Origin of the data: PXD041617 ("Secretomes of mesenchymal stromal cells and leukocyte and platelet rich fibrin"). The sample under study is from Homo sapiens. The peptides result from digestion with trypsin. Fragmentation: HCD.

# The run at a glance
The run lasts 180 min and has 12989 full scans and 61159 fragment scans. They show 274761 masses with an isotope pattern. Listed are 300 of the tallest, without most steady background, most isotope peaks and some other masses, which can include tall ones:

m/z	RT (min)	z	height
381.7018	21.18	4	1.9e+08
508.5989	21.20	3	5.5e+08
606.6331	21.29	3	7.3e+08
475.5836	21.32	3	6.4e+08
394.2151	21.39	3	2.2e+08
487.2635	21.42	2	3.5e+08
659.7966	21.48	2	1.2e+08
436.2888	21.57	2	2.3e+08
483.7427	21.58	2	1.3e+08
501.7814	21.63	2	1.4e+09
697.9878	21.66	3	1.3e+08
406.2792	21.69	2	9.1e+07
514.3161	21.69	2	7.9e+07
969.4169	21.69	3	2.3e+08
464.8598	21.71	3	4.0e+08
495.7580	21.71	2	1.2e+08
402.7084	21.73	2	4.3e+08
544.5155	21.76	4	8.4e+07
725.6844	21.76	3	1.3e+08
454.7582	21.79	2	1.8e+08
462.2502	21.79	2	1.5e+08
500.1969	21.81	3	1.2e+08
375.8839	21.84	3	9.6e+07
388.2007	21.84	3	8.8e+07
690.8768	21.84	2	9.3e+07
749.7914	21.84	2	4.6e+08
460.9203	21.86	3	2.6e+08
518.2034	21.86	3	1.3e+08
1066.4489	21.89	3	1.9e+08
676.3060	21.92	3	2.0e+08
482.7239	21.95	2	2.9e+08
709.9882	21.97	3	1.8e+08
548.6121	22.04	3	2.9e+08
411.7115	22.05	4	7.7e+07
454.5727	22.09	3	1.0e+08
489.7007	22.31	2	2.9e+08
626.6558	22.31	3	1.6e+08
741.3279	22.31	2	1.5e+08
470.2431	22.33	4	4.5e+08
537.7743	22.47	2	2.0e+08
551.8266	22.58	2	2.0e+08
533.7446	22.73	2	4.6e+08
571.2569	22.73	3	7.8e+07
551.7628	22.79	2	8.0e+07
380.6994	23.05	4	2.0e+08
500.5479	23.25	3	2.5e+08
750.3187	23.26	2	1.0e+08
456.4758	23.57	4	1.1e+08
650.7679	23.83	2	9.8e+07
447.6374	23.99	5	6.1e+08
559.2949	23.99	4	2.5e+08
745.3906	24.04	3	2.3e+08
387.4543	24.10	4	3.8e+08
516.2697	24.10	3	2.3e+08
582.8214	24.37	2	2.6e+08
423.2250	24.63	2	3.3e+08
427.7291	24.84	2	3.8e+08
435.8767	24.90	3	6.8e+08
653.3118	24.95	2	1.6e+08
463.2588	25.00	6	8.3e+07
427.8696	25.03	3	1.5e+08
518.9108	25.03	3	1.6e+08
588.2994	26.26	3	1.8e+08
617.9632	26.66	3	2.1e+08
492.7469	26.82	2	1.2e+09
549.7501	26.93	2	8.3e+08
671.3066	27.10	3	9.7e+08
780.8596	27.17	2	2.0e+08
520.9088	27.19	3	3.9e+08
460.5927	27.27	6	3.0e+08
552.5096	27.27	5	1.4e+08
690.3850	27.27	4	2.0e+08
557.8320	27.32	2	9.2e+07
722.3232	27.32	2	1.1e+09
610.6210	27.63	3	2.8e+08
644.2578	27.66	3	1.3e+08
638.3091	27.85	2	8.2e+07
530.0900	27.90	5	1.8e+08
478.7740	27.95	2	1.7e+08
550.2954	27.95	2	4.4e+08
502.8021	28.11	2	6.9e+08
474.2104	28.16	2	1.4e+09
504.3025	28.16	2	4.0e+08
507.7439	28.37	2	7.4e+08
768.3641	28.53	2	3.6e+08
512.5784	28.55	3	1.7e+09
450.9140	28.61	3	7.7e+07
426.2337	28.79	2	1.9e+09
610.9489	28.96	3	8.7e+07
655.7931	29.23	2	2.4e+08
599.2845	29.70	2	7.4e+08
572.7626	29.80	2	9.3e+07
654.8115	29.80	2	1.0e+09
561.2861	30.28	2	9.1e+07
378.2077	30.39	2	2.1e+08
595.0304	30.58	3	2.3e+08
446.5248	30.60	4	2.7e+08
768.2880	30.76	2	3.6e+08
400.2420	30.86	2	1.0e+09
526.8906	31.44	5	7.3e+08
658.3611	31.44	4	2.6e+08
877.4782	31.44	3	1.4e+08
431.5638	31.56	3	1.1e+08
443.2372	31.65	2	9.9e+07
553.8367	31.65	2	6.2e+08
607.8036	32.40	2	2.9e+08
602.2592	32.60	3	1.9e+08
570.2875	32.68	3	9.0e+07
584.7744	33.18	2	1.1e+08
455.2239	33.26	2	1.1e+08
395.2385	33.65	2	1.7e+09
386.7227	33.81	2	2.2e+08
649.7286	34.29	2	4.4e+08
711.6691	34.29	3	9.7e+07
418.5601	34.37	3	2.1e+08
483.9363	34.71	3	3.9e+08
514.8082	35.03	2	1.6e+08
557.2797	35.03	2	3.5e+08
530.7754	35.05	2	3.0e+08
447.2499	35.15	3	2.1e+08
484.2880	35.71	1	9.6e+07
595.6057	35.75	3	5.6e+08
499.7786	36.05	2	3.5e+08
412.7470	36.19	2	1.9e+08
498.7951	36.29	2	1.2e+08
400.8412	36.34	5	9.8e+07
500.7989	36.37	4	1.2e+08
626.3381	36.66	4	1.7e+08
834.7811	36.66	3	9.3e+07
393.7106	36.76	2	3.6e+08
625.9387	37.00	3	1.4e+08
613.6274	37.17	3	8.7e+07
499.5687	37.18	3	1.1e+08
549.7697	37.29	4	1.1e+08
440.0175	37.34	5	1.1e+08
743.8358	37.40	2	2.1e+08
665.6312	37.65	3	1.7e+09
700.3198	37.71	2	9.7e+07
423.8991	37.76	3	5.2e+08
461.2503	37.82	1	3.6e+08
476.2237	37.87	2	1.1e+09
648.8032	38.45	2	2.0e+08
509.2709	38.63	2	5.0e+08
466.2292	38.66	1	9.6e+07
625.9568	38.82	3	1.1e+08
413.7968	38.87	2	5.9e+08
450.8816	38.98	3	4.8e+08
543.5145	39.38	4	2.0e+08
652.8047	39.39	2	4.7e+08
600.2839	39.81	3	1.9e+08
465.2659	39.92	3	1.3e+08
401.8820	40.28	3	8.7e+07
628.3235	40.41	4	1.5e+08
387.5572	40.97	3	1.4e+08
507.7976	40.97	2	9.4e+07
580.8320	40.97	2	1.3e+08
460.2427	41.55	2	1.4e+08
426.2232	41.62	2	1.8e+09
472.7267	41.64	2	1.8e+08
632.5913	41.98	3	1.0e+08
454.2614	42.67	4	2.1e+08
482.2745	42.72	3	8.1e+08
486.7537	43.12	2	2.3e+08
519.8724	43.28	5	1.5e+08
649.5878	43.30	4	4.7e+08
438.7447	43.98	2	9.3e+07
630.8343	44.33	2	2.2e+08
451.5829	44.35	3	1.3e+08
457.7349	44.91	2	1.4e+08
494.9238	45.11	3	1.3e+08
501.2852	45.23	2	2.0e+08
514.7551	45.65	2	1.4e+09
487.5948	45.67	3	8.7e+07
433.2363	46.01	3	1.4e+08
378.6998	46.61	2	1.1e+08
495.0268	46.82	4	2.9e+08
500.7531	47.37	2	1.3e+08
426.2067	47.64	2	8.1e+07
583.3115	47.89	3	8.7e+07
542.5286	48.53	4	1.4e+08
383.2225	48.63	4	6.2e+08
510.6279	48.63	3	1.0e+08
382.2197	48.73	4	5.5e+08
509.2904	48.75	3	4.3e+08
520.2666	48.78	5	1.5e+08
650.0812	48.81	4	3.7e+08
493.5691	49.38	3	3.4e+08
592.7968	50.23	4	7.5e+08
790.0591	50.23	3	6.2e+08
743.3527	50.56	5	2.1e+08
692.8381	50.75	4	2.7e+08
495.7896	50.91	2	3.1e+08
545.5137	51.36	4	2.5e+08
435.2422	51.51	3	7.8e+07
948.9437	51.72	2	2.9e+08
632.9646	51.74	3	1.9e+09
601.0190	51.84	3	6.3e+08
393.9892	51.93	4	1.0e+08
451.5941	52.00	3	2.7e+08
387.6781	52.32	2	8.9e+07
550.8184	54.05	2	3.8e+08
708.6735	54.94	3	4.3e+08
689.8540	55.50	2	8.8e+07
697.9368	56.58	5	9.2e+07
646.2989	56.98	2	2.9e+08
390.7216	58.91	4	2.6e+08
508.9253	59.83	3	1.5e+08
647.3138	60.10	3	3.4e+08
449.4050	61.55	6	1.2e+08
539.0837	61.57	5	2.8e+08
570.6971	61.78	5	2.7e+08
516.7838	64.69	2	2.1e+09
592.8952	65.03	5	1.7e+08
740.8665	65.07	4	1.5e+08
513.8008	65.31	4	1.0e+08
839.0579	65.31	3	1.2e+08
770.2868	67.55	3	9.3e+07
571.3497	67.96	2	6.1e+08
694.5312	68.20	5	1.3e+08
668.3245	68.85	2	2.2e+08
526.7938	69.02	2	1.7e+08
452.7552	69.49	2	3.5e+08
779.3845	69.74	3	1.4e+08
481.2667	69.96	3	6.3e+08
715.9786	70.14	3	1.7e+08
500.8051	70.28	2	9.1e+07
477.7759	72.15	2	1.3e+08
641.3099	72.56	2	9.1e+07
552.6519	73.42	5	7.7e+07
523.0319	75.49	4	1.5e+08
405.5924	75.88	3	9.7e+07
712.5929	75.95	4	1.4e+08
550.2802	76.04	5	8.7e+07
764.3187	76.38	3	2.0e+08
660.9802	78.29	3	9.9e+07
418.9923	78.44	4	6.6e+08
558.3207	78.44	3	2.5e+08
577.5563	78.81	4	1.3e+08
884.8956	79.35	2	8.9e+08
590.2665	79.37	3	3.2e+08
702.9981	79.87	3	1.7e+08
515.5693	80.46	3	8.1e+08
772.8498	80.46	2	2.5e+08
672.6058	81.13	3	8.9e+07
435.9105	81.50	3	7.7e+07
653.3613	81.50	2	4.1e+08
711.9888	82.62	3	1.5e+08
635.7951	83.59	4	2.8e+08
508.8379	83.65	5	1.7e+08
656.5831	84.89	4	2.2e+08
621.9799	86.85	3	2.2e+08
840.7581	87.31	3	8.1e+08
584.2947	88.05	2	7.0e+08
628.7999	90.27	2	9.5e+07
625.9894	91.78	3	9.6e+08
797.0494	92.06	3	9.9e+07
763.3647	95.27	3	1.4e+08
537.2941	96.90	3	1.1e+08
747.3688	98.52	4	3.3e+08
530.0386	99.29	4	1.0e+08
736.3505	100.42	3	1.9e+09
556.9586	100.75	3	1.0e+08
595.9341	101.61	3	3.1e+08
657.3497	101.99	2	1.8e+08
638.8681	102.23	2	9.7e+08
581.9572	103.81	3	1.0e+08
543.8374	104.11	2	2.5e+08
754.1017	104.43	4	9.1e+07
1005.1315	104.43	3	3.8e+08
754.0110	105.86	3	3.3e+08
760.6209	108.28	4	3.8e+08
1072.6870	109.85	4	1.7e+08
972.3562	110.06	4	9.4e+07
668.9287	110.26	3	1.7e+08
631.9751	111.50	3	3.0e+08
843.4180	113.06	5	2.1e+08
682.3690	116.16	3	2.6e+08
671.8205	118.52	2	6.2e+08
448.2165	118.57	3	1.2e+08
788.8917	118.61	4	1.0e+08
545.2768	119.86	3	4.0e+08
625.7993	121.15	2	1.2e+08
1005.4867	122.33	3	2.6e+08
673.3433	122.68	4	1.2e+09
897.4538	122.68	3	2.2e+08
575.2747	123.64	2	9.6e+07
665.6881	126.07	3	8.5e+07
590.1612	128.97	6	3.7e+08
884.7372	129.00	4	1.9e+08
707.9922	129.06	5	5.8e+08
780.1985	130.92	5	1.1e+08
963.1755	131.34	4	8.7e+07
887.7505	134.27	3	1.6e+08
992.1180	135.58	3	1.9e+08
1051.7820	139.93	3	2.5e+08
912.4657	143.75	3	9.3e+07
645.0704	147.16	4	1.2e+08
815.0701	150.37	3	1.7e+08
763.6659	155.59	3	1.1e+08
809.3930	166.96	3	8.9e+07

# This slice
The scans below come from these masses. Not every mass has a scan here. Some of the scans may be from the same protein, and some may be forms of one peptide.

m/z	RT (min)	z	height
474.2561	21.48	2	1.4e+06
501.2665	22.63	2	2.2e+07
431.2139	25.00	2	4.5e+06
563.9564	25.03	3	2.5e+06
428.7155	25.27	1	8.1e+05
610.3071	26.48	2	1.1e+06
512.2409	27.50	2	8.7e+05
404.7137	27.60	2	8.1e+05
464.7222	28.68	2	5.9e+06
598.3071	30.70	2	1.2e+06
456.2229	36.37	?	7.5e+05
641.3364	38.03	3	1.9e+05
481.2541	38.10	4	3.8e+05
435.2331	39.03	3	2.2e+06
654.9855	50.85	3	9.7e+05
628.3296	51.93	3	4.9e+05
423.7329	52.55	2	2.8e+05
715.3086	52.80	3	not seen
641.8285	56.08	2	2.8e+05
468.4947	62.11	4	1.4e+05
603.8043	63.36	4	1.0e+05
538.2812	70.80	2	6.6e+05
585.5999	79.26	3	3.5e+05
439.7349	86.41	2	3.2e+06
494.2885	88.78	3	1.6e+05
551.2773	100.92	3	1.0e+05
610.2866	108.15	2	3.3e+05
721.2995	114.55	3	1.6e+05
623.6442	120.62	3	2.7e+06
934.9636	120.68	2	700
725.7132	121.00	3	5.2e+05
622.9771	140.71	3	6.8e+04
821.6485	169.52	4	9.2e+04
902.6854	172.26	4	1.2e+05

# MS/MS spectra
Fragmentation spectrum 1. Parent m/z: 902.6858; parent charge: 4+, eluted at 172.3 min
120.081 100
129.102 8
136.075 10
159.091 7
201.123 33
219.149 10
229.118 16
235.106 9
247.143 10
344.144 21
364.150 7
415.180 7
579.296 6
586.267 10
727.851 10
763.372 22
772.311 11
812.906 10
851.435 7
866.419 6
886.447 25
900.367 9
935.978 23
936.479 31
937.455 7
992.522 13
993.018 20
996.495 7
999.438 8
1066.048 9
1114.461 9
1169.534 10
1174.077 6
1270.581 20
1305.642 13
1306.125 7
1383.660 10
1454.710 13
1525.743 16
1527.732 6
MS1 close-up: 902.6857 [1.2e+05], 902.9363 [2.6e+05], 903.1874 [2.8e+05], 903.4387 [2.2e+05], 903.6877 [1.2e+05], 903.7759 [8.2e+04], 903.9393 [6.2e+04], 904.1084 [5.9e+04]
Annotation:
ion	m/z
y6	851.435
y9	1169.534
y10	1270.581
y11	1383.660
y12	1454.710
y12²⁺	727.851
y13	1525.743
y13²⁺	763.372
y14²⁺	812.906
y15²⁺	886.447
y16²⁺	935.978
y17²⁺	992.522
y18²⁺	1066.048
y20²⁺	1174.077
b2	229.118
b3	344.144
b4	415.180
b8	772.311
b9	900.367
b10	999.438
b11	1114.461
y1-H2O	129.102
a2	201.123
internal-VF-CO	219.149
internal-FS	235.106
internal-VF	247.143
internal-FSE	364.150
Imm-F	120.081
Imm-Y	136.075
y16²⁺ 13C	936.479
y17²⁺ 13C	993.018
Peptide call: DLDANGDAQVDFSEFIVFVAAITSAC[Carbamidomethyl]HKYFEK, probability 99%
Protein: Protein S100-P (S100P, P25815)

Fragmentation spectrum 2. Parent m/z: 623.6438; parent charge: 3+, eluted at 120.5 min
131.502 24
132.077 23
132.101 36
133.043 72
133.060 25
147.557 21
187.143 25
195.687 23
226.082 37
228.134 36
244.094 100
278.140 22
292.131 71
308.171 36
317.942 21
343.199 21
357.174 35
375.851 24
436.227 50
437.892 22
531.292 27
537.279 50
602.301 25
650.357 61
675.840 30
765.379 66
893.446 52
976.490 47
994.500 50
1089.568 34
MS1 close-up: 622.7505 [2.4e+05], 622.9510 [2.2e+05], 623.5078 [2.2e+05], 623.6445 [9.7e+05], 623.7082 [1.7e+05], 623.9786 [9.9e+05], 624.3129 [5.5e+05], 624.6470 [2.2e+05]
Annotation:
ion	m/z
y1	132.101
y2	292.131
y8	976.490
b3	308.171
b4	436.227
b5	537.279
b6	650.357
b7	765.379
b8	893.446
b9	994.500
b12²⁺	675.840
b10-H2O	1089.568
b11-H2O²⁺	602.301
internal-LN	228.134
internal-DQ	244.094
internal-QTL	343.199
internal-LDQ	357.174
Imm-C(cam)	133.043
Peptide call: GLHQTLDQTLNELNC[Carbamidomethyl]I, probability 99%
Protein: Tropomyosin alpha-4 chain (TPM4, P67936)

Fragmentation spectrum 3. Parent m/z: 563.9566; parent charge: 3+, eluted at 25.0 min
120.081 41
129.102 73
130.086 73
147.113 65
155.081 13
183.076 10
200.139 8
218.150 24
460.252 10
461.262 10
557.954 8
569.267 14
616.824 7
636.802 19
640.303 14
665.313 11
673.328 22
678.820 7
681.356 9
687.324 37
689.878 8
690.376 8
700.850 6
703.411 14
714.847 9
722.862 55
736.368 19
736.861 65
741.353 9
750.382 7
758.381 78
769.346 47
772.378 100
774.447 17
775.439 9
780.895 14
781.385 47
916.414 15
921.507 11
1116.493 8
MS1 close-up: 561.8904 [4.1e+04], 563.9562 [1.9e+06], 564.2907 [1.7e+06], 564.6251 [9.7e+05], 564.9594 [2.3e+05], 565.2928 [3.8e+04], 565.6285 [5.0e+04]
Annotation:
ion	m/z
y1	147.113
y2	218.150
y6	703.411
y7	774.447
y8	921.507
y8²⁺	461.262
y12²⁺	689.878
y12³⁺	460.252
b5	569.267
b6	640.303
b7	769.346
b8	916.414
b10	1116.493
b11²⁺	636.802
b12²⁺	687.324
b13²⁺	736.861
b14²⁺	772.378
y1-H2O	129.102
y1-NH3	130.086
y2-H2O	200.139
y12-NH3²⁺	681.356
b2-H2O	183.076
a7	741.353
p-H2O³⁺	557.954
Imm-F	120.081
y12²⁺ 13C	690.376
Peptide call: EAE[Dehydrated]TRAEFAERTVAK, probability 35%; or E[Dehydrated]AETRAEFAERTVAK, probability 30%; or EAETRAE[Dehydrated]FAERTVAK, probability 10%; or EAET[Dehydrated]RAEFAERTVAK, probability 10%
Protein: Tropomyosin alpha-4 chain (TPM4, P67936)

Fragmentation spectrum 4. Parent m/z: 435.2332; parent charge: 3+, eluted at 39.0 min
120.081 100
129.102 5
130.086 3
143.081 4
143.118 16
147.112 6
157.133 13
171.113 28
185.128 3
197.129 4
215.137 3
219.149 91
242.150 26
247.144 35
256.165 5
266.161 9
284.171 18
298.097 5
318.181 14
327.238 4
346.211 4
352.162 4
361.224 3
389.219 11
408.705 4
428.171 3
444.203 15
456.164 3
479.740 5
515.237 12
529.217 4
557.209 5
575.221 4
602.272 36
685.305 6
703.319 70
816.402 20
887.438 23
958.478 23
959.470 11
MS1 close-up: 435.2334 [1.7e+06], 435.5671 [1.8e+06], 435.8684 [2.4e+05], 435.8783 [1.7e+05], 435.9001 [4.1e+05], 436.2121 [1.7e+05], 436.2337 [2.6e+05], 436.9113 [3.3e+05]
Annotation:
ion	m/z
y1	147.112
y2	284.171
y3	444.203
y4	515.237
y5	602.272
y6	703.319
y6²⁺	352.162
y7	816.402
y7²⁺	408.705
y8	887.438
y9	958.478
y9²⁺	479.740
b2	247.144
b3	346.211
y1-H2O	129.102
y1-NH3	130.086
y2-H2O	266.161
y6-H2O	685.305
a2	219.149
internal-AA	143.081
internal-VA-CO	143.118
internal-AI-CO	157.133
internal-VA	171.113
internal-AI	185.128
internal-IT-H2O	197.129
internal-IT	215.137
internal-VAA	242.150
internal-AAI	256.165
internal-C[Carbamidomethyl]H	298.097
internal-FVA	318.181
internal-FVAA	389.219
internal-SAC[Carbamidomethyl]H	456.164
Imm-F	120.081
Peptide call: VFVAAITSAC[Carbamidomethyl]HK, probability 99%
Protein: Protein S100-P (S100P, P25815)

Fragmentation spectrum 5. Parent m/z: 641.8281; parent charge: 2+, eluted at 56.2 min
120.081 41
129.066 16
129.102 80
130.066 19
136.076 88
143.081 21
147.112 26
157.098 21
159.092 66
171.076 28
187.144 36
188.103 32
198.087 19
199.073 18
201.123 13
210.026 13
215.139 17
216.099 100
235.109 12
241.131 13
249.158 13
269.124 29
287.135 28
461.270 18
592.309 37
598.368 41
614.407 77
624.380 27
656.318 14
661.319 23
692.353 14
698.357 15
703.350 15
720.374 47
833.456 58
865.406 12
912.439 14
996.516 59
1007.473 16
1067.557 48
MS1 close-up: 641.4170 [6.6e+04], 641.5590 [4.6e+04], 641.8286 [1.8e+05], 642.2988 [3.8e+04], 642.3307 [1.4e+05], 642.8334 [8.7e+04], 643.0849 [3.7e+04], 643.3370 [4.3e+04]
Annotation:
ion	m/z
y1	147.112
y4	461.270
y5	592.309
y6	720.374
y7	833.456
y8	996.516
y9	1067.557
b2	216.099
b3	287.135
y1-H2O	129.102
y6-NH3	703.350
b2-H2O	198.087
b2-NH3	199.073
b3-H2O	269.124
a2	188.103
internal-SL	201.123
internal-AY	235.109
Imm-Y	136.076
Peptide call: NTAYLQMNSLK, probability 99%
Protein: Immunoglobulin heavy variable 3-73 (IGHV3-73, A0A0B4J1V6)

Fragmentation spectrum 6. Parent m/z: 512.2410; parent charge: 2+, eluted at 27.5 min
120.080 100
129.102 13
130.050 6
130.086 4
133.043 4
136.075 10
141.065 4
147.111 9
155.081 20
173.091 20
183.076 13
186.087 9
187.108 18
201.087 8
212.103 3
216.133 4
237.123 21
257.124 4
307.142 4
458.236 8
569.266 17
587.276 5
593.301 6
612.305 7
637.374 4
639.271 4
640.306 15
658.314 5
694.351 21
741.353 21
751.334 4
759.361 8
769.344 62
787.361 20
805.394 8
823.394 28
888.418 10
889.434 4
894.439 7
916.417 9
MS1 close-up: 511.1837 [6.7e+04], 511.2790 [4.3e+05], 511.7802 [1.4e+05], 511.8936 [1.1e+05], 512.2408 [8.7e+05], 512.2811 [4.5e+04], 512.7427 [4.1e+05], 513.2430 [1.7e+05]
Annotation:
ion	m/z
y2	237.123
y5	593.301
y6	694.351
y7	823.394
b2	201.087
b5	587.276
b6	658.314
b7	787.361
b2-H2O	183.076
b5-H2O	569.266
b6-H2O	640.306
b7-H2O	769.344
b8-H2O	916.417
a2	173.091
a7	759.361
internal-AETR	458.236
Imm-F	120.080
Peptide call: EAETRAEFA, probability 99%
Protein: Tropomyosin alpha-4 chain (TPM4, P67936) (or a close relative)

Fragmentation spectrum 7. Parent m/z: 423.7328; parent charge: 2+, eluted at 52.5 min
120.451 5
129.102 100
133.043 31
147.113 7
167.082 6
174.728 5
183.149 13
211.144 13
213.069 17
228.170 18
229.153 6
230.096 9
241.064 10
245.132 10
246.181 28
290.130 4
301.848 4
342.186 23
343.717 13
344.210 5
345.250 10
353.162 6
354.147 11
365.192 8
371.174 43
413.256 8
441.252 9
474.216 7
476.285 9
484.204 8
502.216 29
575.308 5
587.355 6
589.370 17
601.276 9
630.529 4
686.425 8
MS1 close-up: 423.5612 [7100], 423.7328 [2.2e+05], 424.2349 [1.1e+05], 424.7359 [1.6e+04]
Annotation:
ion	m/z
y2	246.181
y3	345.250
y4	476.285
y5	589.370
y6	686.425
y6²⁺	343.717
b3	371.174
b4	502.216
b5	601.276
b6²⁺	365.192
y2-H2O	228.170
y2-NH3	229.153
b3-H2O	353.162
b4-H2O	484.204
a1	133.043
a2	230.096
a4	474.216
internal-PL-CO	183.149
internal-PL	211.144
internal-LM	245.132
internal-PLM	342.186
internal-PLMV	441.252
Peptide call: C[Carbamidomethyl]PLMVKV, probability 99%
Protein: Transthyretin (TTR, P02766)

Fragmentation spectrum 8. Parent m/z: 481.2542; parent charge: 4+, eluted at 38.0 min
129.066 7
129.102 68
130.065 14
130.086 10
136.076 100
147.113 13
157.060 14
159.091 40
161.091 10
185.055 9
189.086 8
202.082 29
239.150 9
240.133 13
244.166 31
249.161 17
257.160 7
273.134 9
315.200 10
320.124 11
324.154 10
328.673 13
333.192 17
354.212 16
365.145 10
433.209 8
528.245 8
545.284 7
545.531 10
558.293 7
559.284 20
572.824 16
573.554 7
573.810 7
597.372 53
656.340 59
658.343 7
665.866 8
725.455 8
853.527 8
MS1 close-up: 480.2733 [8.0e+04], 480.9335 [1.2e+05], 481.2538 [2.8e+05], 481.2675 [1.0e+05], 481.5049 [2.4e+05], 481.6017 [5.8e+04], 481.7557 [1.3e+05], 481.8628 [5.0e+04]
Annotation:
ion	m/z
y1	147.113
y2	244.166
y3	315.200
y6	597.372
y8	853.527
y10²⁺	572.824
y11²⁺	665.866
b2	202.082
b3	365.145
y1-H2O	129.102
y1-NH3	130.086
b2-NH3	185.055
internal-QK	257.160
internal-QKP	354.212
Imm-Y	136.076
Imm-W	159.091
Peptide call: SNYLNWYQQKPGKAPK, probability 99%
Protein: Immunoglobulin kappa variable 1-33 (IGKV1-33, P01594)

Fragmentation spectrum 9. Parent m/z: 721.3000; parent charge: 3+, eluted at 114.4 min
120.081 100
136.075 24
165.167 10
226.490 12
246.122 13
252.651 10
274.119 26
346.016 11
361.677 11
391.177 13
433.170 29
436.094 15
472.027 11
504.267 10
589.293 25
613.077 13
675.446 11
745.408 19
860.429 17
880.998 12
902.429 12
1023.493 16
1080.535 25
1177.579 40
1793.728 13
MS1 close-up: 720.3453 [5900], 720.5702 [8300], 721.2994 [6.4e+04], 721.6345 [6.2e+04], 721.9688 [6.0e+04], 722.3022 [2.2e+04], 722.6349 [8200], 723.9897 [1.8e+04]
Annotation:
ion	m/z
y3	391.177
y4	504.267
y6	745.408
y7	860.429
y8	1023.493
y9	1080.535
y10	1177.579
y10²⁺	589.293
b2	274.119
a2	246.122
internal-PGYD	433.170
internal-C[Carbamidomethyl]DC[Carbamidomethyl]	436.094
Imm-F	120.081
Imm-Y	136.075
Peptide call: SWEC[Carbamidomethyl]DC[Carbamidomethyl]FPGYDLQLDEK, probability 99%
Protein: Pro-epidermal growth factor (EGF, P01133)

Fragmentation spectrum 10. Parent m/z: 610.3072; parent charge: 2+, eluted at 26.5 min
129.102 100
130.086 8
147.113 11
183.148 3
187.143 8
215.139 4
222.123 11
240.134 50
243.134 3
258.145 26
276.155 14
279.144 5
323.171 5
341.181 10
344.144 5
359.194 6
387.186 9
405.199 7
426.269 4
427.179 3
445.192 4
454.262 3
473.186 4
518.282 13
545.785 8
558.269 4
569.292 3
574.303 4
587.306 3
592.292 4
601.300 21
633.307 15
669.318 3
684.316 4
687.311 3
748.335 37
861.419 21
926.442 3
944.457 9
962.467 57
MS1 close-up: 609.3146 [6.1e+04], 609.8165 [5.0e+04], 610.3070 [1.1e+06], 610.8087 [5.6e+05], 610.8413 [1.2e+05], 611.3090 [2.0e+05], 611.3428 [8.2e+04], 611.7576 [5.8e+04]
Annotation:
ion	m/z
y1	147.113
y2	276.155
y3	405.199
y4	518.282
y5	633.307
y6	748.335
y7	861.419
y8	962.467
y9²⁺	545.785
b2	258.145
b3	359.194
b5	587.306
b8	944.457
y1-H2O	129.102
y1-NH3	130.086
y3-H2O	387.186
b2-H2O	240.134
b3-H2O	341.181
b4-H2O	454.262
b5-H2O	569.292
b6-H2O	684.316
b8-H2O	926.442
p-H2O²⁺	601.300
internal-TI-CO	187.143
internal-TI	215.139
internal-LE	243.134
internal-IDD	344.144
internal-TIDD	445.192
internal-DDLE	473.186
Peptide call: EKTIDDLEEK, probability 99%
Protein: Tropomyosin alpha-4 chain (TPM4, P67936)

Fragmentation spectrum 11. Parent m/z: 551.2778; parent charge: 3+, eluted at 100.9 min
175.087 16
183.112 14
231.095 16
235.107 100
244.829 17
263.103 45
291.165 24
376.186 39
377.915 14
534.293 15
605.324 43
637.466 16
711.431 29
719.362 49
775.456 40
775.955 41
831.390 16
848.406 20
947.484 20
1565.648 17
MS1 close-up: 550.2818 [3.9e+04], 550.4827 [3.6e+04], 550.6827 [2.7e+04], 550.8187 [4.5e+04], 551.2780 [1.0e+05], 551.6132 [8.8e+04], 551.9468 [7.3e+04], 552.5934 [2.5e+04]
Annotation:
ion	m/z
y3	291.165
y7	605.324
y8	719.362
y9	848.406
y10	947.484
b2	263.103
b3	376.186
y9-NH3	831.390
a2	235.107
internal-TE	231.095
Peptide call: DFLVTEVENGGSLGSK, probability 90%
Protein: Pyruvate kinase PKM (PKM, P14618)

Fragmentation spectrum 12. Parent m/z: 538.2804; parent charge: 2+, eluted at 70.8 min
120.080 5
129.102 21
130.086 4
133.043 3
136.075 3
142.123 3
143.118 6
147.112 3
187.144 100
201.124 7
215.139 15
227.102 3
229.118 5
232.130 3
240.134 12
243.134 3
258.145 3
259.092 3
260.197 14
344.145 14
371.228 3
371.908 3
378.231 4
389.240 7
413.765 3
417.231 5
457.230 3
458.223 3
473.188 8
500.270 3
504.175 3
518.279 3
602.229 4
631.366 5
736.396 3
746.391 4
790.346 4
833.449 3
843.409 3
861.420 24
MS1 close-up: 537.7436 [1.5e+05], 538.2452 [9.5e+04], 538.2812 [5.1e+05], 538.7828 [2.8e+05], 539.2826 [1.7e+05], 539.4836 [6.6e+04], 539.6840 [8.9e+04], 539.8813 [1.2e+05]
Annotation:
ion	m/z
y2	260.197
y3	389.240
y4	518.279
y5	631.366
y6	746.391
y7	861.420
b2	215.139
y3-H2O	371.228
y4-H2O	500.270
y7-H2O	843.409
a2	187.144
internal-ID-CO	201.124
internal-ID	229.118
internal-EK-H2O	240.134
internal-LE	243.134
internal-EK	258.145
internal-EE	259.092
internal-IDD	344.145
internal-IDDL	457.230
internal-DDLE	473.188
Peptide call: TIDDLEEKL, probability 99%
Protein: Tropomyosin alpha-4 chain (TPM4, P67936)

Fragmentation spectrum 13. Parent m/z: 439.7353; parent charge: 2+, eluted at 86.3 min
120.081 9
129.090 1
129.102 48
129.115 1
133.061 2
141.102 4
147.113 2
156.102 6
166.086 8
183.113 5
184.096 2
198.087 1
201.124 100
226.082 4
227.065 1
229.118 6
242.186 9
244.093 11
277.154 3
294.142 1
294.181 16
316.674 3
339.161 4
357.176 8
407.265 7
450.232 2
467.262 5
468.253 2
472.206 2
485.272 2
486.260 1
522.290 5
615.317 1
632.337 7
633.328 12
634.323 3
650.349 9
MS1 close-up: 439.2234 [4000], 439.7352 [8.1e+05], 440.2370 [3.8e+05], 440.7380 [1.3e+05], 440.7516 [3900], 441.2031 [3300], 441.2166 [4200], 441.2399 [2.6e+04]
Annotation:
ion	m/z
y1	166.086
y2	294.181
y3	407.265
y4	522.290
y5	650.349
b2	229.118
b3	357.176
b4	472.206
y2-NH3	277.154
y5-H2O	632.337
y5-NH3	633.328
y5-H2O²⁺	316.674
a2	201.124
internal-LK	242.186
internal-QD	244.093
internal-QDLK	485.272
Imm-F	120.081
Peptide call: DIQDLKF, probability 98%
Protein: Pyruvate kinase PKM (PKM, P14618)

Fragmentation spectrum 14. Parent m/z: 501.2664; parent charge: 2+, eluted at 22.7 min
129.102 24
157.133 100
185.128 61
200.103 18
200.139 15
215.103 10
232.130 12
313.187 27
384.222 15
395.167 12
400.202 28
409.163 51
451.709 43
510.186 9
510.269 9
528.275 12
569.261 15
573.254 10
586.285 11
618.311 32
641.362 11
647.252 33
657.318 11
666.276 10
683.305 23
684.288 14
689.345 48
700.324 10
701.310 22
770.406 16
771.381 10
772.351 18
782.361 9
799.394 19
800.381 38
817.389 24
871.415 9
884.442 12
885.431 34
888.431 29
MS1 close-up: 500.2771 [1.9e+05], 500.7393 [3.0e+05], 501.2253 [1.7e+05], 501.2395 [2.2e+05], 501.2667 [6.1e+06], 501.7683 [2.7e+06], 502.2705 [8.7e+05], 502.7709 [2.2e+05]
Annotation:
ion	m/z
y2	232.130
y5	618.311
y6	689.345
y7	817.389
y8	888.431
b2	185.128
b3	313.187
b4	384.222
b6	641.362
b7	770.406
b8	884.442
y2-NH3	215.103
y7-H2O	799.394
y7-NH3	800.381
y7-H2O²⁺	400.202
y8-NH3	871.415
a2	157.133
internal-AQ	200.103
internal-AK	200.139
Peptide call: LAQAKEENV, probability 99%
Protein: Tropomyosin alpha-4 chain (TPM4, P67936)

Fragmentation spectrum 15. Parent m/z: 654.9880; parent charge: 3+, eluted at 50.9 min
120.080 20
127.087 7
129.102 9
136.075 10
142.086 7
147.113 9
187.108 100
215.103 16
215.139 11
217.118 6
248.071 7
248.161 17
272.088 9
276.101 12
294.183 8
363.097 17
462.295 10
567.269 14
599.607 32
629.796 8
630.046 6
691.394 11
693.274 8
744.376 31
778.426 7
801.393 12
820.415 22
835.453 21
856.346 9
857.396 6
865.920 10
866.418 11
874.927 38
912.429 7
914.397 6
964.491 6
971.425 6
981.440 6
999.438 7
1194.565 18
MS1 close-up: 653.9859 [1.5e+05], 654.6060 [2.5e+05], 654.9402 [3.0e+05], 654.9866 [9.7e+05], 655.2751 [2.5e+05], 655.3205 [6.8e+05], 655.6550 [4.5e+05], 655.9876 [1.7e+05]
Annotation:
ion	m/z
y1	147.113
y2	248.161
y4	462.295
y6	691.394
y7	778.426
y8	835.453
y9	964.491
y15²⁺	801.393
y16²⁺	874.927
b2	215.103
b8	912.429
b9	999.438
y1-H2O	129.102
y16-H2O²⁺	865.920
y16-NH3²⁺	866.418
b9-H2O	981.440
a2	187.108
internal-TL	215.139
Imm-F	120.080
Imm-Y	136.075
Peptide call: DVFSRYSGSEGSTQTLTK, probability 99%
Protein: Protein S100-P (S100P, P25815)

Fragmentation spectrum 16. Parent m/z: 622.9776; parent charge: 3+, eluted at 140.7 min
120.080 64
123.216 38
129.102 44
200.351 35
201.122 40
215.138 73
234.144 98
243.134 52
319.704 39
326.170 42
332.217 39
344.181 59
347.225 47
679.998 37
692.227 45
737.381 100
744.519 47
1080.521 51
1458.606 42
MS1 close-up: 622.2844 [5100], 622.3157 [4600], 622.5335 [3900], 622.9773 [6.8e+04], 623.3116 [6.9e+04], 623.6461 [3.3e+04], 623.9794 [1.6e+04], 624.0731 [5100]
Annotation:
ion	m/z
y2	234.144
y3	347.225
y6	737.381
y9	1080.521
b2	243.134
b3	344.181
y1-H2O	129.102
b3-H2O	326.170
a2	215.138
internal-LS	201.122
Imm-F	120.080
Peptide call: LETLAQMDDLQDFLSK, probability 90%
Protein: Inter-alpha-trypsin inhibitor heavy chain H2 (ITIH2, P19823)

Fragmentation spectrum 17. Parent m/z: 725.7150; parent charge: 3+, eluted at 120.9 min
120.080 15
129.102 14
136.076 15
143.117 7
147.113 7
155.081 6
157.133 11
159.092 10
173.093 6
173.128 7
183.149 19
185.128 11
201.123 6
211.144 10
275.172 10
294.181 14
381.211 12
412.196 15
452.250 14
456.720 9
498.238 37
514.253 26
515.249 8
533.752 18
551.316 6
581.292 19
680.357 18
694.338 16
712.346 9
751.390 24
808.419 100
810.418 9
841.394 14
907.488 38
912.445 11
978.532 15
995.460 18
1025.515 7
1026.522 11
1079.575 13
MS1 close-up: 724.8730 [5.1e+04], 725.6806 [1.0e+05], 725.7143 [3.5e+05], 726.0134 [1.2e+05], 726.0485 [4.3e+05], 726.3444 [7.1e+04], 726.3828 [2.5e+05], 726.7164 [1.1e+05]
Annotation:
ion	m/z
y1	147.113
y2	294.181
y3	381.211
y4	452.250
y5	581.292
y6	680.357
y7	751.390
y8	808.419
y9	907.488
y10	978.532
y11	1079.575
b2	185.128
b10	1025.515
y1-H2O	129.102
a2	157.133
internal-AT-H2O	155.081
internal-AT	173.093
internal-PI-CO	183.149
internal-PI	211.144
internal-PITSD	514.253
Imm-F	120.080
Peptide call: LAPITSDPTEATAVGAVEASFK, probability 99%
Protein: Pyruvate kinase PKM (PKM, P14618)

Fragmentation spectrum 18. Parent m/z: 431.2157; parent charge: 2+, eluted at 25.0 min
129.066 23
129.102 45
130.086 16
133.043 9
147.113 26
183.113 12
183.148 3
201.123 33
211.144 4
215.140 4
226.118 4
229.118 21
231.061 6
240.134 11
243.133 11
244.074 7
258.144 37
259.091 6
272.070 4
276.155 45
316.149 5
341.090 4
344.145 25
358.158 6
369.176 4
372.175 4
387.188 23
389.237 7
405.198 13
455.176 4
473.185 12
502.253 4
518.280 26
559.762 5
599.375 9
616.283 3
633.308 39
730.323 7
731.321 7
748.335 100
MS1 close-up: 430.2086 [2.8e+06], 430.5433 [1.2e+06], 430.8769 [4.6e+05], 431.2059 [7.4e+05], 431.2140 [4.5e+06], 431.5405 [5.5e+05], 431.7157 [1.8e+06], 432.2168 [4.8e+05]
Compared with scan 10, this peptide measures about 358.18 Da lighter. Shared peaks include that scan's y1, y2, y3, y4, y5 and y6. Moved by the same mass: scan 10's b5 to 229.118 (b2 here).
Annotation:
ion	m/z
y1	147.113
y2	276.155
y3	405.198
y4	518.280
y5	633.308
y6	748.335
b2	229.118
b3	344.145
y1-H2O	129.102
y1-NH3	130.086
y2-H2O	258.144
y3-H2O	387.188
y5-NH3	616.283
y6-H2O	730.323
a2	201.123
a3	316.149
internal-LE-CO	215.140
internal-DD	231.061
internal-LE	243.133
internal-EE	259.091
internal-DLE	358.158
internal-LEE	372.175
internal-DDLE	473.185
Peptide call: IDDLEEK, probability 99%
Protein: Tropomyosin alpha-4 chain (TPM4, P67936) (or a close relative)

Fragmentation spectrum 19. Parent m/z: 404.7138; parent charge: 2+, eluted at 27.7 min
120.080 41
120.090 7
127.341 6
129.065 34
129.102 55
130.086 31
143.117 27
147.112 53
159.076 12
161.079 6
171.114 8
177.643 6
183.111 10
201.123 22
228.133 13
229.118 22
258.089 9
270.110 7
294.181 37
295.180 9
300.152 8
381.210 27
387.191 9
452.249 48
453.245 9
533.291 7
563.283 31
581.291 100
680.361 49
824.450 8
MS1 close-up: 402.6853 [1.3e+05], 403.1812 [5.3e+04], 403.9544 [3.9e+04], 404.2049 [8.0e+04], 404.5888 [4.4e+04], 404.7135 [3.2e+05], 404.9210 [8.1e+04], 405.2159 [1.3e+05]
Against scan 17, the neutral mass is about 1366.71 Da lighter. Shared peaks include that scan's y1, y2, y3, y4, y5 and y6.
Annotation:
ion	m/z
y1	147.112
y2	294.181
y3	381.210
y4	452.249
y5	581.291
y6	680.361
b2	129.065
b3	228.133
y1-H2O	129.102
y1-NH3	130.086
y5-H2O	563.283
internal-AV-CO	143.117
internal-AS	159.076
internal-AV	171.114
internal-VE-CO	201.123
internal-VE	229.118
internal-AVE	300.152
Imm-F	120.080
Peptide call: GAVEASFK, probability 99%
Protein: Pyruvate kinase PKM (PKM, P14618)

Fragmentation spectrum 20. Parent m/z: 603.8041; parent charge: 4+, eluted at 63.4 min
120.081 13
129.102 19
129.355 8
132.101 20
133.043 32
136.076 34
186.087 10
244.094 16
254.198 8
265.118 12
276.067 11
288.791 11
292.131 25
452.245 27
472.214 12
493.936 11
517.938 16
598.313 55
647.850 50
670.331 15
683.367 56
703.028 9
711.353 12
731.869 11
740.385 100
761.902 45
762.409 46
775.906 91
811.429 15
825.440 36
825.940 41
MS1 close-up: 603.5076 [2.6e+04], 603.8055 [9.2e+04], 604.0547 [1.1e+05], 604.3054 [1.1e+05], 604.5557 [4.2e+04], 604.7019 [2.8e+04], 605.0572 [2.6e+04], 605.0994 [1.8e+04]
Annotation:
ion	m/z
y1	132.101
y2	292.131
b11²⁺	598.313
b12²⁺	647.850
b13²⁺	683.367
b14²⁺	740.385
b14³⁺	493.936
b15²⁺	775.906
b16²⁺	825.440
b14-NH3²⁺	731.869
internal-AN	186.087
internal-DGA	244.094
internal-DC[Carbamidomethyl]	276.067
Imm-C(cam)	133.043
b16²⁺ 13C	825.940
Peptide call: KPRPTRAEGSDVANAVLDGADC[Carbamidomethyl]I, probability 90%
Protein: Pyruvate kinase PKM (PKM, P14618)

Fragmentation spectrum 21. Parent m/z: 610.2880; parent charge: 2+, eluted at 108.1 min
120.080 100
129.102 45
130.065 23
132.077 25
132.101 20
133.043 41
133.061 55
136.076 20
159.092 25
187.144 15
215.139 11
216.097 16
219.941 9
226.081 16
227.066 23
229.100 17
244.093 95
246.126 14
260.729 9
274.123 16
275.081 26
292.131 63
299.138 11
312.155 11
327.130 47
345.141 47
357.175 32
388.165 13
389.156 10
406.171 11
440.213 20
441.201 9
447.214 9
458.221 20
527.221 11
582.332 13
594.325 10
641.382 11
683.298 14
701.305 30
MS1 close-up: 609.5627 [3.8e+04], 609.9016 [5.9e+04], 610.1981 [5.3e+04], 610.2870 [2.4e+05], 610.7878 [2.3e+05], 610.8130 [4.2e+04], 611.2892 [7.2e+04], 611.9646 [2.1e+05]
Compared with scan 2, this peptide measures about 649.35 Da lighter. The peaks in common include scan 2's y1 and y2. Shifted by that mass: scan 2's b8 to 244.093 (b2 here).
Annotation:
ion	m/z
y1	132.101
y2	292.131
y3	406.171
b2	244.093
b3	345.141
b4	458.221
b6	701.305
y3-H2O	388.165
b2-H2O	226.081
b2-NH3	227.066
b3-H2O	327.130
b4-H2O	440.213
b4-NH3	441.201
b6-H2O	683.298
a2	216.097
internal-TL-CO	187.144
internal-TL	215.139
internal-NC[Carbamidomethyl]	275.081
internal-LNE	357.175
Imm-C(cam)	133.043
Peptide call: DQTLNELNC[Carbamidomethyl]I, probability 99%
Protein: Tropomyosin alpha-4 chain (TPM4, P67936)

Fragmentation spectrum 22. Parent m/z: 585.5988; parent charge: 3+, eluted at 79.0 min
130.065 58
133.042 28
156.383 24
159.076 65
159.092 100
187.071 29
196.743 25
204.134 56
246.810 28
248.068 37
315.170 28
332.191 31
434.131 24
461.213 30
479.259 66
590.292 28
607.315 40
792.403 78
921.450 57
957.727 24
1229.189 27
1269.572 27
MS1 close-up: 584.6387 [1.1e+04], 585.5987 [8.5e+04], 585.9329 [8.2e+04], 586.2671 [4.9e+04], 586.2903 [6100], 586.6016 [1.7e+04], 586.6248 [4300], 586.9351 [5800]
Annotation:
ion	m/z
y2	204.134
y3	332.191
y4	479.259
y5	607.315
y7	792.403
y8	921.450
b2	187.071
b4	434.131
y3-NH3	315.170
y5-NH3	590.292
a2	159.076
internal-SC[Carbamidomethyl]	248.068
internal-GQQF	461.213
Imm-C(cam)	133.042
Imm-W	159.092
Peptide call: DASC[Carbamidomethyl]LTWEGQQFQGK, probability 99%
Protein: Nuclear transport factor 2 (NUTF2, P61970)

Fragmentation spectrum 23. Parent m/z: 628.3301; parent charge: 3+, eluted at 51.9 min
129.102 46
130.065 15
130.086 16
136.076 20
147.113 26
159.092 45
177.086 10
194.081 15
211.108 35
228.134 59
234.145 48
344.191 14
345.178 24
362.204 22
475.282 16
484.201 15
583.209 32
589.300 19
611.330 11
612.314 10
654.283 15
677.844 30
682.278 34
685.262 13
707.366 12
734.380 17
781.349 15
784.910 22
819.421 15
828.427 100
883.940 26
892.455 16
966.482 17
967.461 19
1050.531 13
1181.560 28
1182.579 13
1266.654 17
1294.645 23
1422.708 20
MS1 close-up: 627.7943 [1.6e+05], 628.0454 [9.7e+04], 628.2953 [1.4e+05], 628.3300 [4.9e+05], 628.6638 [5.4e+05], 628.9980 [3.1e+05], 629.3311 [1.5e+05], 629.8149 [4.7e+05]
Annotation:
ion	m/z
y1	147.113
y2	234.145
y3	362.204
y4	475.282
y12²⁺	677.844
y13²⁺	734.380
y14²⁺	784.910
y15²⁺	828.427
y16²⁺	892.455
b2	228.134
y1-H2O	129.102
y1-NH3	130.086
y3-H2O	344.191
y3-NH3	345.178
y5-NH3	589.300
y15-H2O²⁺	819.421
y16-NH3²⁺	883.940
b2-NH3	211.108
Peptide call: VQSTITSRMATTMIQSK, probability 99%
Protein: Inter-alpha-trypsin inhibitor heavy chain H2 (ITIH2, P19823)

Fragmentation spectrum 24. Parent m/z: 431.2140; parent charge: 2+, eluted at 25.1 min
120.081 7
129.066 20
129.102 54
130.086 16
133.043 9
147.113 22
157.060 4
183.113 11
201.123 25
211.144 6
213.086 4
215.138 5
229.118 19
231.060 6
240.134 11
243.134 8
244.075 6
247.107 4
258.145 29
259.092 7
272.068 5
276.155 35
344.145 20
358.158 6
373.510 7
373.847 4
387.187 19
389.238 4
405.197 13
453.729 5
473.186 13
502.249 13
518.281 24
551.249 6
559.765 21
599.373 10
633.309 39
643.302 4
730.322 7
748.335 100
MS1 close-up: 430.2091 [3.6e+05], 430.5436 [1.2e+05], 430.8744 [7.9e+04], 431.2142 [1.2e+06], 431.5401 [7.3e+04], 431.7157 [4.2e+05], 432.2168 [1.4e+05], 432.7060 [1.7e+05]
The same precursor as scan 18 and at about the same time. Recurring here: that scan's b2, b3, y1, y2, y3, y4, y5 and y6.
Annotation:
ion	m/z
y1	147.113
y2	276.155
y3	405.197
y4	518.281
y5	633.309
y6	748.335
b2	229.118
b3	344.145
y1-H2O	129.102
y1-NH3	130.086
y2-H2O	258.145
y3-H2O	387.187
y6-H2O	730.322
a2	201.123
internal-LE-CO	215.138
internal-DD	231.060
internal-LE	243.134
internal-EE	259.092
internal-DLE	358.158
internal-DDLE	473.186
Peptide call: IDDLEEK, probability 99%
Protein: Tropomyosin alpha-4 chain (TPM4, P67936) (or a close relative)

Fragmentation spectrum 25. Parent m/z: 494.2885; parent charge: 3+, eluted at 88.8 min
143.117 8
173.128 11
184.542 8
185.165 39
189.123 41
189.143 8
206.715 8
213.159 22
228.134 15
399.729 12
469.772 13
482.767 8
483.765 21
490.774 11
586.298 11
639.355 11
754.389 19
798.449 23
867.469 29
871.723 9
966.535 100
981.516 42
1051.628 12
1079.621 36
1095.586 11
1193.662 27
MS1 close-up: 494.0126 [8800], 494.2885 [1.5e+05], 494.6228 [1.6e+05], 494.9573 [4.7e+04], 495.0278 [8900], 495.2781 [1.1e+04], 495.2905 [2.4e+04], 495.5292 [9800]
Annotation:
ion	m/z
y2	189.123
b2	213.159
b8	798.449
b8²⁺	399.729
b10	966.535
b10²⁺	483.765
b11	1079.621
b12	1193.662
a2	185.165
a11	1051.628
internal-IN	228.134
Peptide call: VLDAVRGSPAINVAV, probability 85%
Protein: Transthyretin (TTR, P02766)

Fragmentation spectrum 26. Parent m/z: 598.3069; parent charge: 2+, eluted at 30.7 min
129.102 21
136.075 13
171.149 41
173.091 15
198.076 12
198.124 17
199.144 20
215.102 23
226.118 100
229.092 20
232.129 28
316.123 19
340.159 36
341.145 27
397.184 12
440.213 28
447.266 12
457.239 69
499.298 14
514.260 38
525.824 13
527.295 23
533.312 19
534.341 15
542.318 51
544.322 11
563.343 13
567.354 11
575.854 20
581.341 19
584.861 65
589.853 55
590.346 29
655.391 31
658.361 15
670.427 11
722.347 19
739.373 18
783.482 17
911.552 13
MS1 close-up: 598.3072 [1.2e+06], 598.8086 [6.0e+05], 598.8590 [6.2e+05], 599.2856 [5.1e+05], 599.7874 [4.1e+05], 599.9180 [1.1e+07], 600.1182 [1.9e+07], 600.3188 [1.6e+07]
Annotation:
ion	m/z
y2	232.129
y4	457.239
b2	199.144
b5	514.260
b7	739.373
y2-NH3	215.102
y4-NH3	440.213
b7-NH3	722.347
a2	171.149
internal-NNS	316.123
internal-PQN	340.159
Peptide call: VVNNSPQPQNV, probability 80%
Protein: Inter-alpha-trypsin inhibitor heavy chain H2 (ITIH2, P19823), if the peptide is right

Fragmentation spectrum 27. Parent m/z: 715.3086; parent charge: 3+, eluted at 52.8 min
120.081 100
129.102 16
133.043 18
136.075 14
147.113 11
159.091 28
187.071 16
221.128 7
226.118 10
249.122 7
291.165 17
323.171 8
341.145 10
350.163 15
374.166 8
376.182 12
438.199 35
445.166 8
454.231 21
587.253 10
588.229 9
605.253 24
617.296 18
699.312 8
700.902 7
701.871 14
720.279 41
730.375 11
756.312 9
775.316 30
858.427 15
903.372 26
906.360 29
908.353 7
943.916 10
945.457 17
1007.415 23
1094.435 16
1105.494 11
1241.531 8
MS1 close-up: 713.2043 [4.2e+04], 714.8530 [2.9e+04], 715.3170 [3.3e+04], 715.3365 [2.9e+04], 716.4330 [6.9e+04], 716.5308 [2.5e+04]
Annotation:
ion	m/z
y1	147.113
y3	291.165
y4	454.231
y5	617.296
y6	730.375
y8	858.427
y9	945.457
y10	1105.494
y17²⁺	943.916
b2	187.071
y1-H2O	129.102
b8-NH3	775.316
internal-PPQ	323.171
internal-PQD	341.145
internal-PPQD	438.199
Imm-C(cam)	133.043
Imm-Y	136.075
Peptide call: ADAPPQDPSC[Carbamidomethyl]C[Carbamidomethyl]SGALYYGSK, probability 99%
Protein: Inter-alpha-trypsin inhibitor heavy chain H2 (ITIH2, P19823)

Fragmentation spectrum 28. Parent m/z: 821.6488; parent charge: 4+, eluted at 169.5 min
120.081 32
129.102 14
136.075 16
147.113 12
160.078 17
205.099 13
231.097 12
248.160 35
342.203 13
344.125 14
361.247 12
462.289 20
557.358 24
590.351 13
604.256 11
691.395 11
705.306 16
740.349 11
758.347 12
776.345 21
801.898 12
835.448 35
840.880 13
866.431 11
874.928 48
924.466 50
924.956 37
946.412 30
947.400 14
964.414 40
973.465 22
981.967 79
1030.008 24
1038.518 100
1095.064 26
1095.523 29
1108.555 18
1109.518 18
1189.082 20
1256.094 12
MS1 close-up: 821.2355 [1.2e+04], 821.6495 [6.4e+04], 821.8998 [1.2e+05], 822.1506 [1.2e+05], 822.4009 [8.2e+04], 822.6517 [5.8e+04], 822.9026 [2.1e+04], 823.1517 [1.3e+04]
Relative to scan 15, the neutral mass is about 1320.62 Da heavier. Shared peaks include scan 15's y1, y2, y4, y6, y8 and y16²⁺.
Annotation:
ion	m/z
y1	147.113
y2	248.160
y3	361.247
y4	462.289
y5	590.351
y6	691.395
y8	835.448
y11	1108.555
y16²⁺	874.928
y17²⁺	924.466
y18²⁺	981.967
y19²⁺	1038.518
y20²⁺	1095.064
y22²⁺	1189.082
b5	604.256
b6	705.306
b7	776.345
b9	964.414
y1-H2O	129.102
y18-NH3²⁺	973.465
y19-NH3²⁺	1030.008
b3-H2O	344.125
b7-H2O	758.347
b9-H2O	946.412
a2	205.099
internal-TE	231.097
internal-IID	342.203
Imm-F	120.081
Imm-Y	136.075
Peptide call: MTELETAMGMIIDVFSRYSGSEGSTQTLTK, probability 99%
Protein: Protein S100-P (S100P, P25815)

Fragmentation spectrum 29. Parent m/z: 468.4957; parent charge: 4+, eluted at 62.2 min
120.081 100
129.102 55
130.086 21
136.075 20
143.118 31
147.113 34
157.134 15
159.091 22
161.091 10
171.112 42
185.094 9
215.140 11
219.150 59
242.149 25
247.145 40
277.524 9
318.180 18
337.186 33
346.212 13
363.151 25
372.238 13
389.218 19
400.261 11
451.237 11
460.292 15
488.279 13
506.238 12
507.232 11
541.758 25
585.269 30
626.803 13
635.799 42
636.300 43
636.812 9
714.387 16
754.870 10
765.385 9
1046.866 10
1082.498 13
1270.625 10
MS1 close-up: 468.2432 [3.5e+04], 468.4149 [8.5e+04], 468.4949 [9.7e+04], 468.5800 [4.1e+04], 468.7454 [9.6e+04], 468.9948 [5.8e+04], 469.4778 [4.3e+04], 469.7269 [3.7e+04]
Relative to scan 4, the neutral mass is about 567.28 Da heavier. Shared peaks include scan 4's b2, b3 and y1. Moved by the same mass, divided by the ion's charge: scan 4's y4 to 1082.498 (y8 here), y6²⁺ to 635.799 (y10²⁺ here).
Annotation:
ion	m/z
y1	147.113
y5	714.387
y7²⁺	506.238
y8	1082.498
y8²⁺	541.758
y9²⁺	585.269
y10²⁺	635.799
b2	247.145
b3	346.212
b5	488.279
y1-H2O	129.102
y1-NH3	130.086
y10-H2O²⁺	626.803
y13-NH3²⁺	754.870
a2	219.150
a5	460.292
internal-VA-CO	143.118
internal-VA	171.112
internal-IT	215.140
internal-VAA	242.149
internal-FVA	318.180
internal-FVAA	389.218
Imm-F	120.081
Imm-Y	136.075
y10²⁺ 13C	636.300
Peptide call: VFVAAITSAC[Carbamidomethyl]HKYFEK, probability 99%
Protein: Protein S100-P (S100P, P25815)

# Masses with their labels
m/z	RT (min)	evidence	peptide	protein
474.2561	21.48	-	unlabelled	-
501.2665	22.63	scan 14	LAQAKEENV	TPM4
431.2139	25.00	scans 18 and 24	IDDLEEK	TPM4 (or a close relative)
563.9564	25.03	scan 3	EAE[Dehydrated]TRAEFAERTVAK (site uncertain)	TPM4
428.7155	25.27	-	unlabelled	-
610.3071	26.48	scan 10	EKTIDDLEEK	TPM4
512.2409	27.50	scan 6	EAETRAEFA	TPM4 (or a close relative)
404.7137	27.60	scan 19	GAVEASFK	PKM
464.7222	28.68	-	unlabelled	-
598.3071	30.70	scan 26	VVNNSPQPQNV (uncertain)	ITIH2, if the peptide is right
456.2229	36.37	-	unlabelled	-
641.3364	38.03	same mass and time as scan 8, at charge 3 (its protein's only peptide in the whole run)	SNYLNWYQQKPGKAPK	IGKV1-33 (rests on one peptide)
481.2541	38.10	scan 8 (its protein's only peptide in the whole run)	SNYLNWYQQKPGKAPK	IGKV1-33 (rests on one peptide)
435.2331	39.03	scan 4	VFVAAITSAC[Carbamidomethyl]HK	S100P
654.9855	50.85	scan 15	DVFSRYSGSEGSTQTLTK	S100P
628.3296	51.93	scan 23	VQSTITSRMATTMIQSK	ITIH2
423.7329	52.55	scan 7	C[Carbamidomethyl]PLMVKV	TTR
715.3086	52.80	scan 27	ADAPPQDPSC[Carbamidomethyl]C[Carbamidomethyl]SGALYYGSK	ITIH2
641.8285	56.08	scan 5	NTAYLQMNSLK	IGHV3-73
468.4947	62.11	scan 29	VFVAAITSAC[Carbamidomethyl]HKYFEK	S100P
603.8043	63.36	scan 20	KPRPTRAEGSDVANAVLDGADC[Carbamidomethyl]I	PKM
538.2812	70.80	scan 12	TIDDLEEKL	TPM4
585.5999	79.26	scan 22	DASC[Carbamidomethyl]LTWEGQQFQGK	NUTF2
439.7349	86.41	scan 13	DIQDLKF	PKM
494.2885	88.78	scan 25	VLDAVRGSPAINVAV	TTR
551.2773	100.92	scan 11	DFLVTEVENGGSLGSK	PKM
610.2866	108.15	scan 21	DQTLNELNC[Carbamidomethyl]I	TPM4
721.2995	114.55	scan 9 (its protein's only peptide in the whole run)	SWEC[Carbamidomethyl]DC[Carbamidomethyl]FPGYDLQLDEK	EGF (rests on one peptide)
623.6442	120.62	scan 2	GLHQTLDQTLNELNC[Carbamidomethyl]I	TPM4
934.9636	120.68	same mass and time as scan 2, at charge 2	GLHQTLDQTLNELNC[Carbamidomethyl]I	TPM4
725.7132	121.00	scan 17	LAPITSDPTEATAVGAVEASFK	PKM
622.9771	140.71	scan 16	LETLAQMDDLQDFLSK	ITIH2
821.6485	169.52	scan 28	MTELETAMGMIIDVFSRYSGSEGSTQTLTK	S100P
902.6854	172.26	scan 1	DLDANGDAQVDFSEFIVFVAAITSAC[Carbamidomethyl]HKYFEK	S100P

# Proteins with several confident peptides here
- Scans 1, 4, 15, 28 and 29: 5 peptides of Protein S100-P (S100P, P25815). These scans cover residues 1-30 and 60-91 of its 95 residues.
- Scans 2, 3, 6, 10, 12, 14, 18, 21 and 24: 8 peptides of Tropomyosin alpha-4 chain (TPM4, P67936). These scans cover residues 198-212 and 214-248 of its 248 residues. 2 of the peptides could also come from a close relative.
- Scans 7 and 25: 2 peptides of Transthyretin (TTR, P02766). These scans cover residues 30-50 of its 147 residues.
- Scans 11, 13, 17, 19 and 20: 5 peptides of Pyruvate kinase PKM (PKM, P14618). These scans cover residues 191-206, 225-231, 337-359 and 401-422 of its 531 residues.
- Scans 16, 23 and 27: 3 peptides of Inter-alpha-trypsin inhibitor heavy chain H2 (ITIH2, P19823). These scans cover residues 77-93, 556-571 and 641-660 of its 946 residues. Scan 26 may belong here too.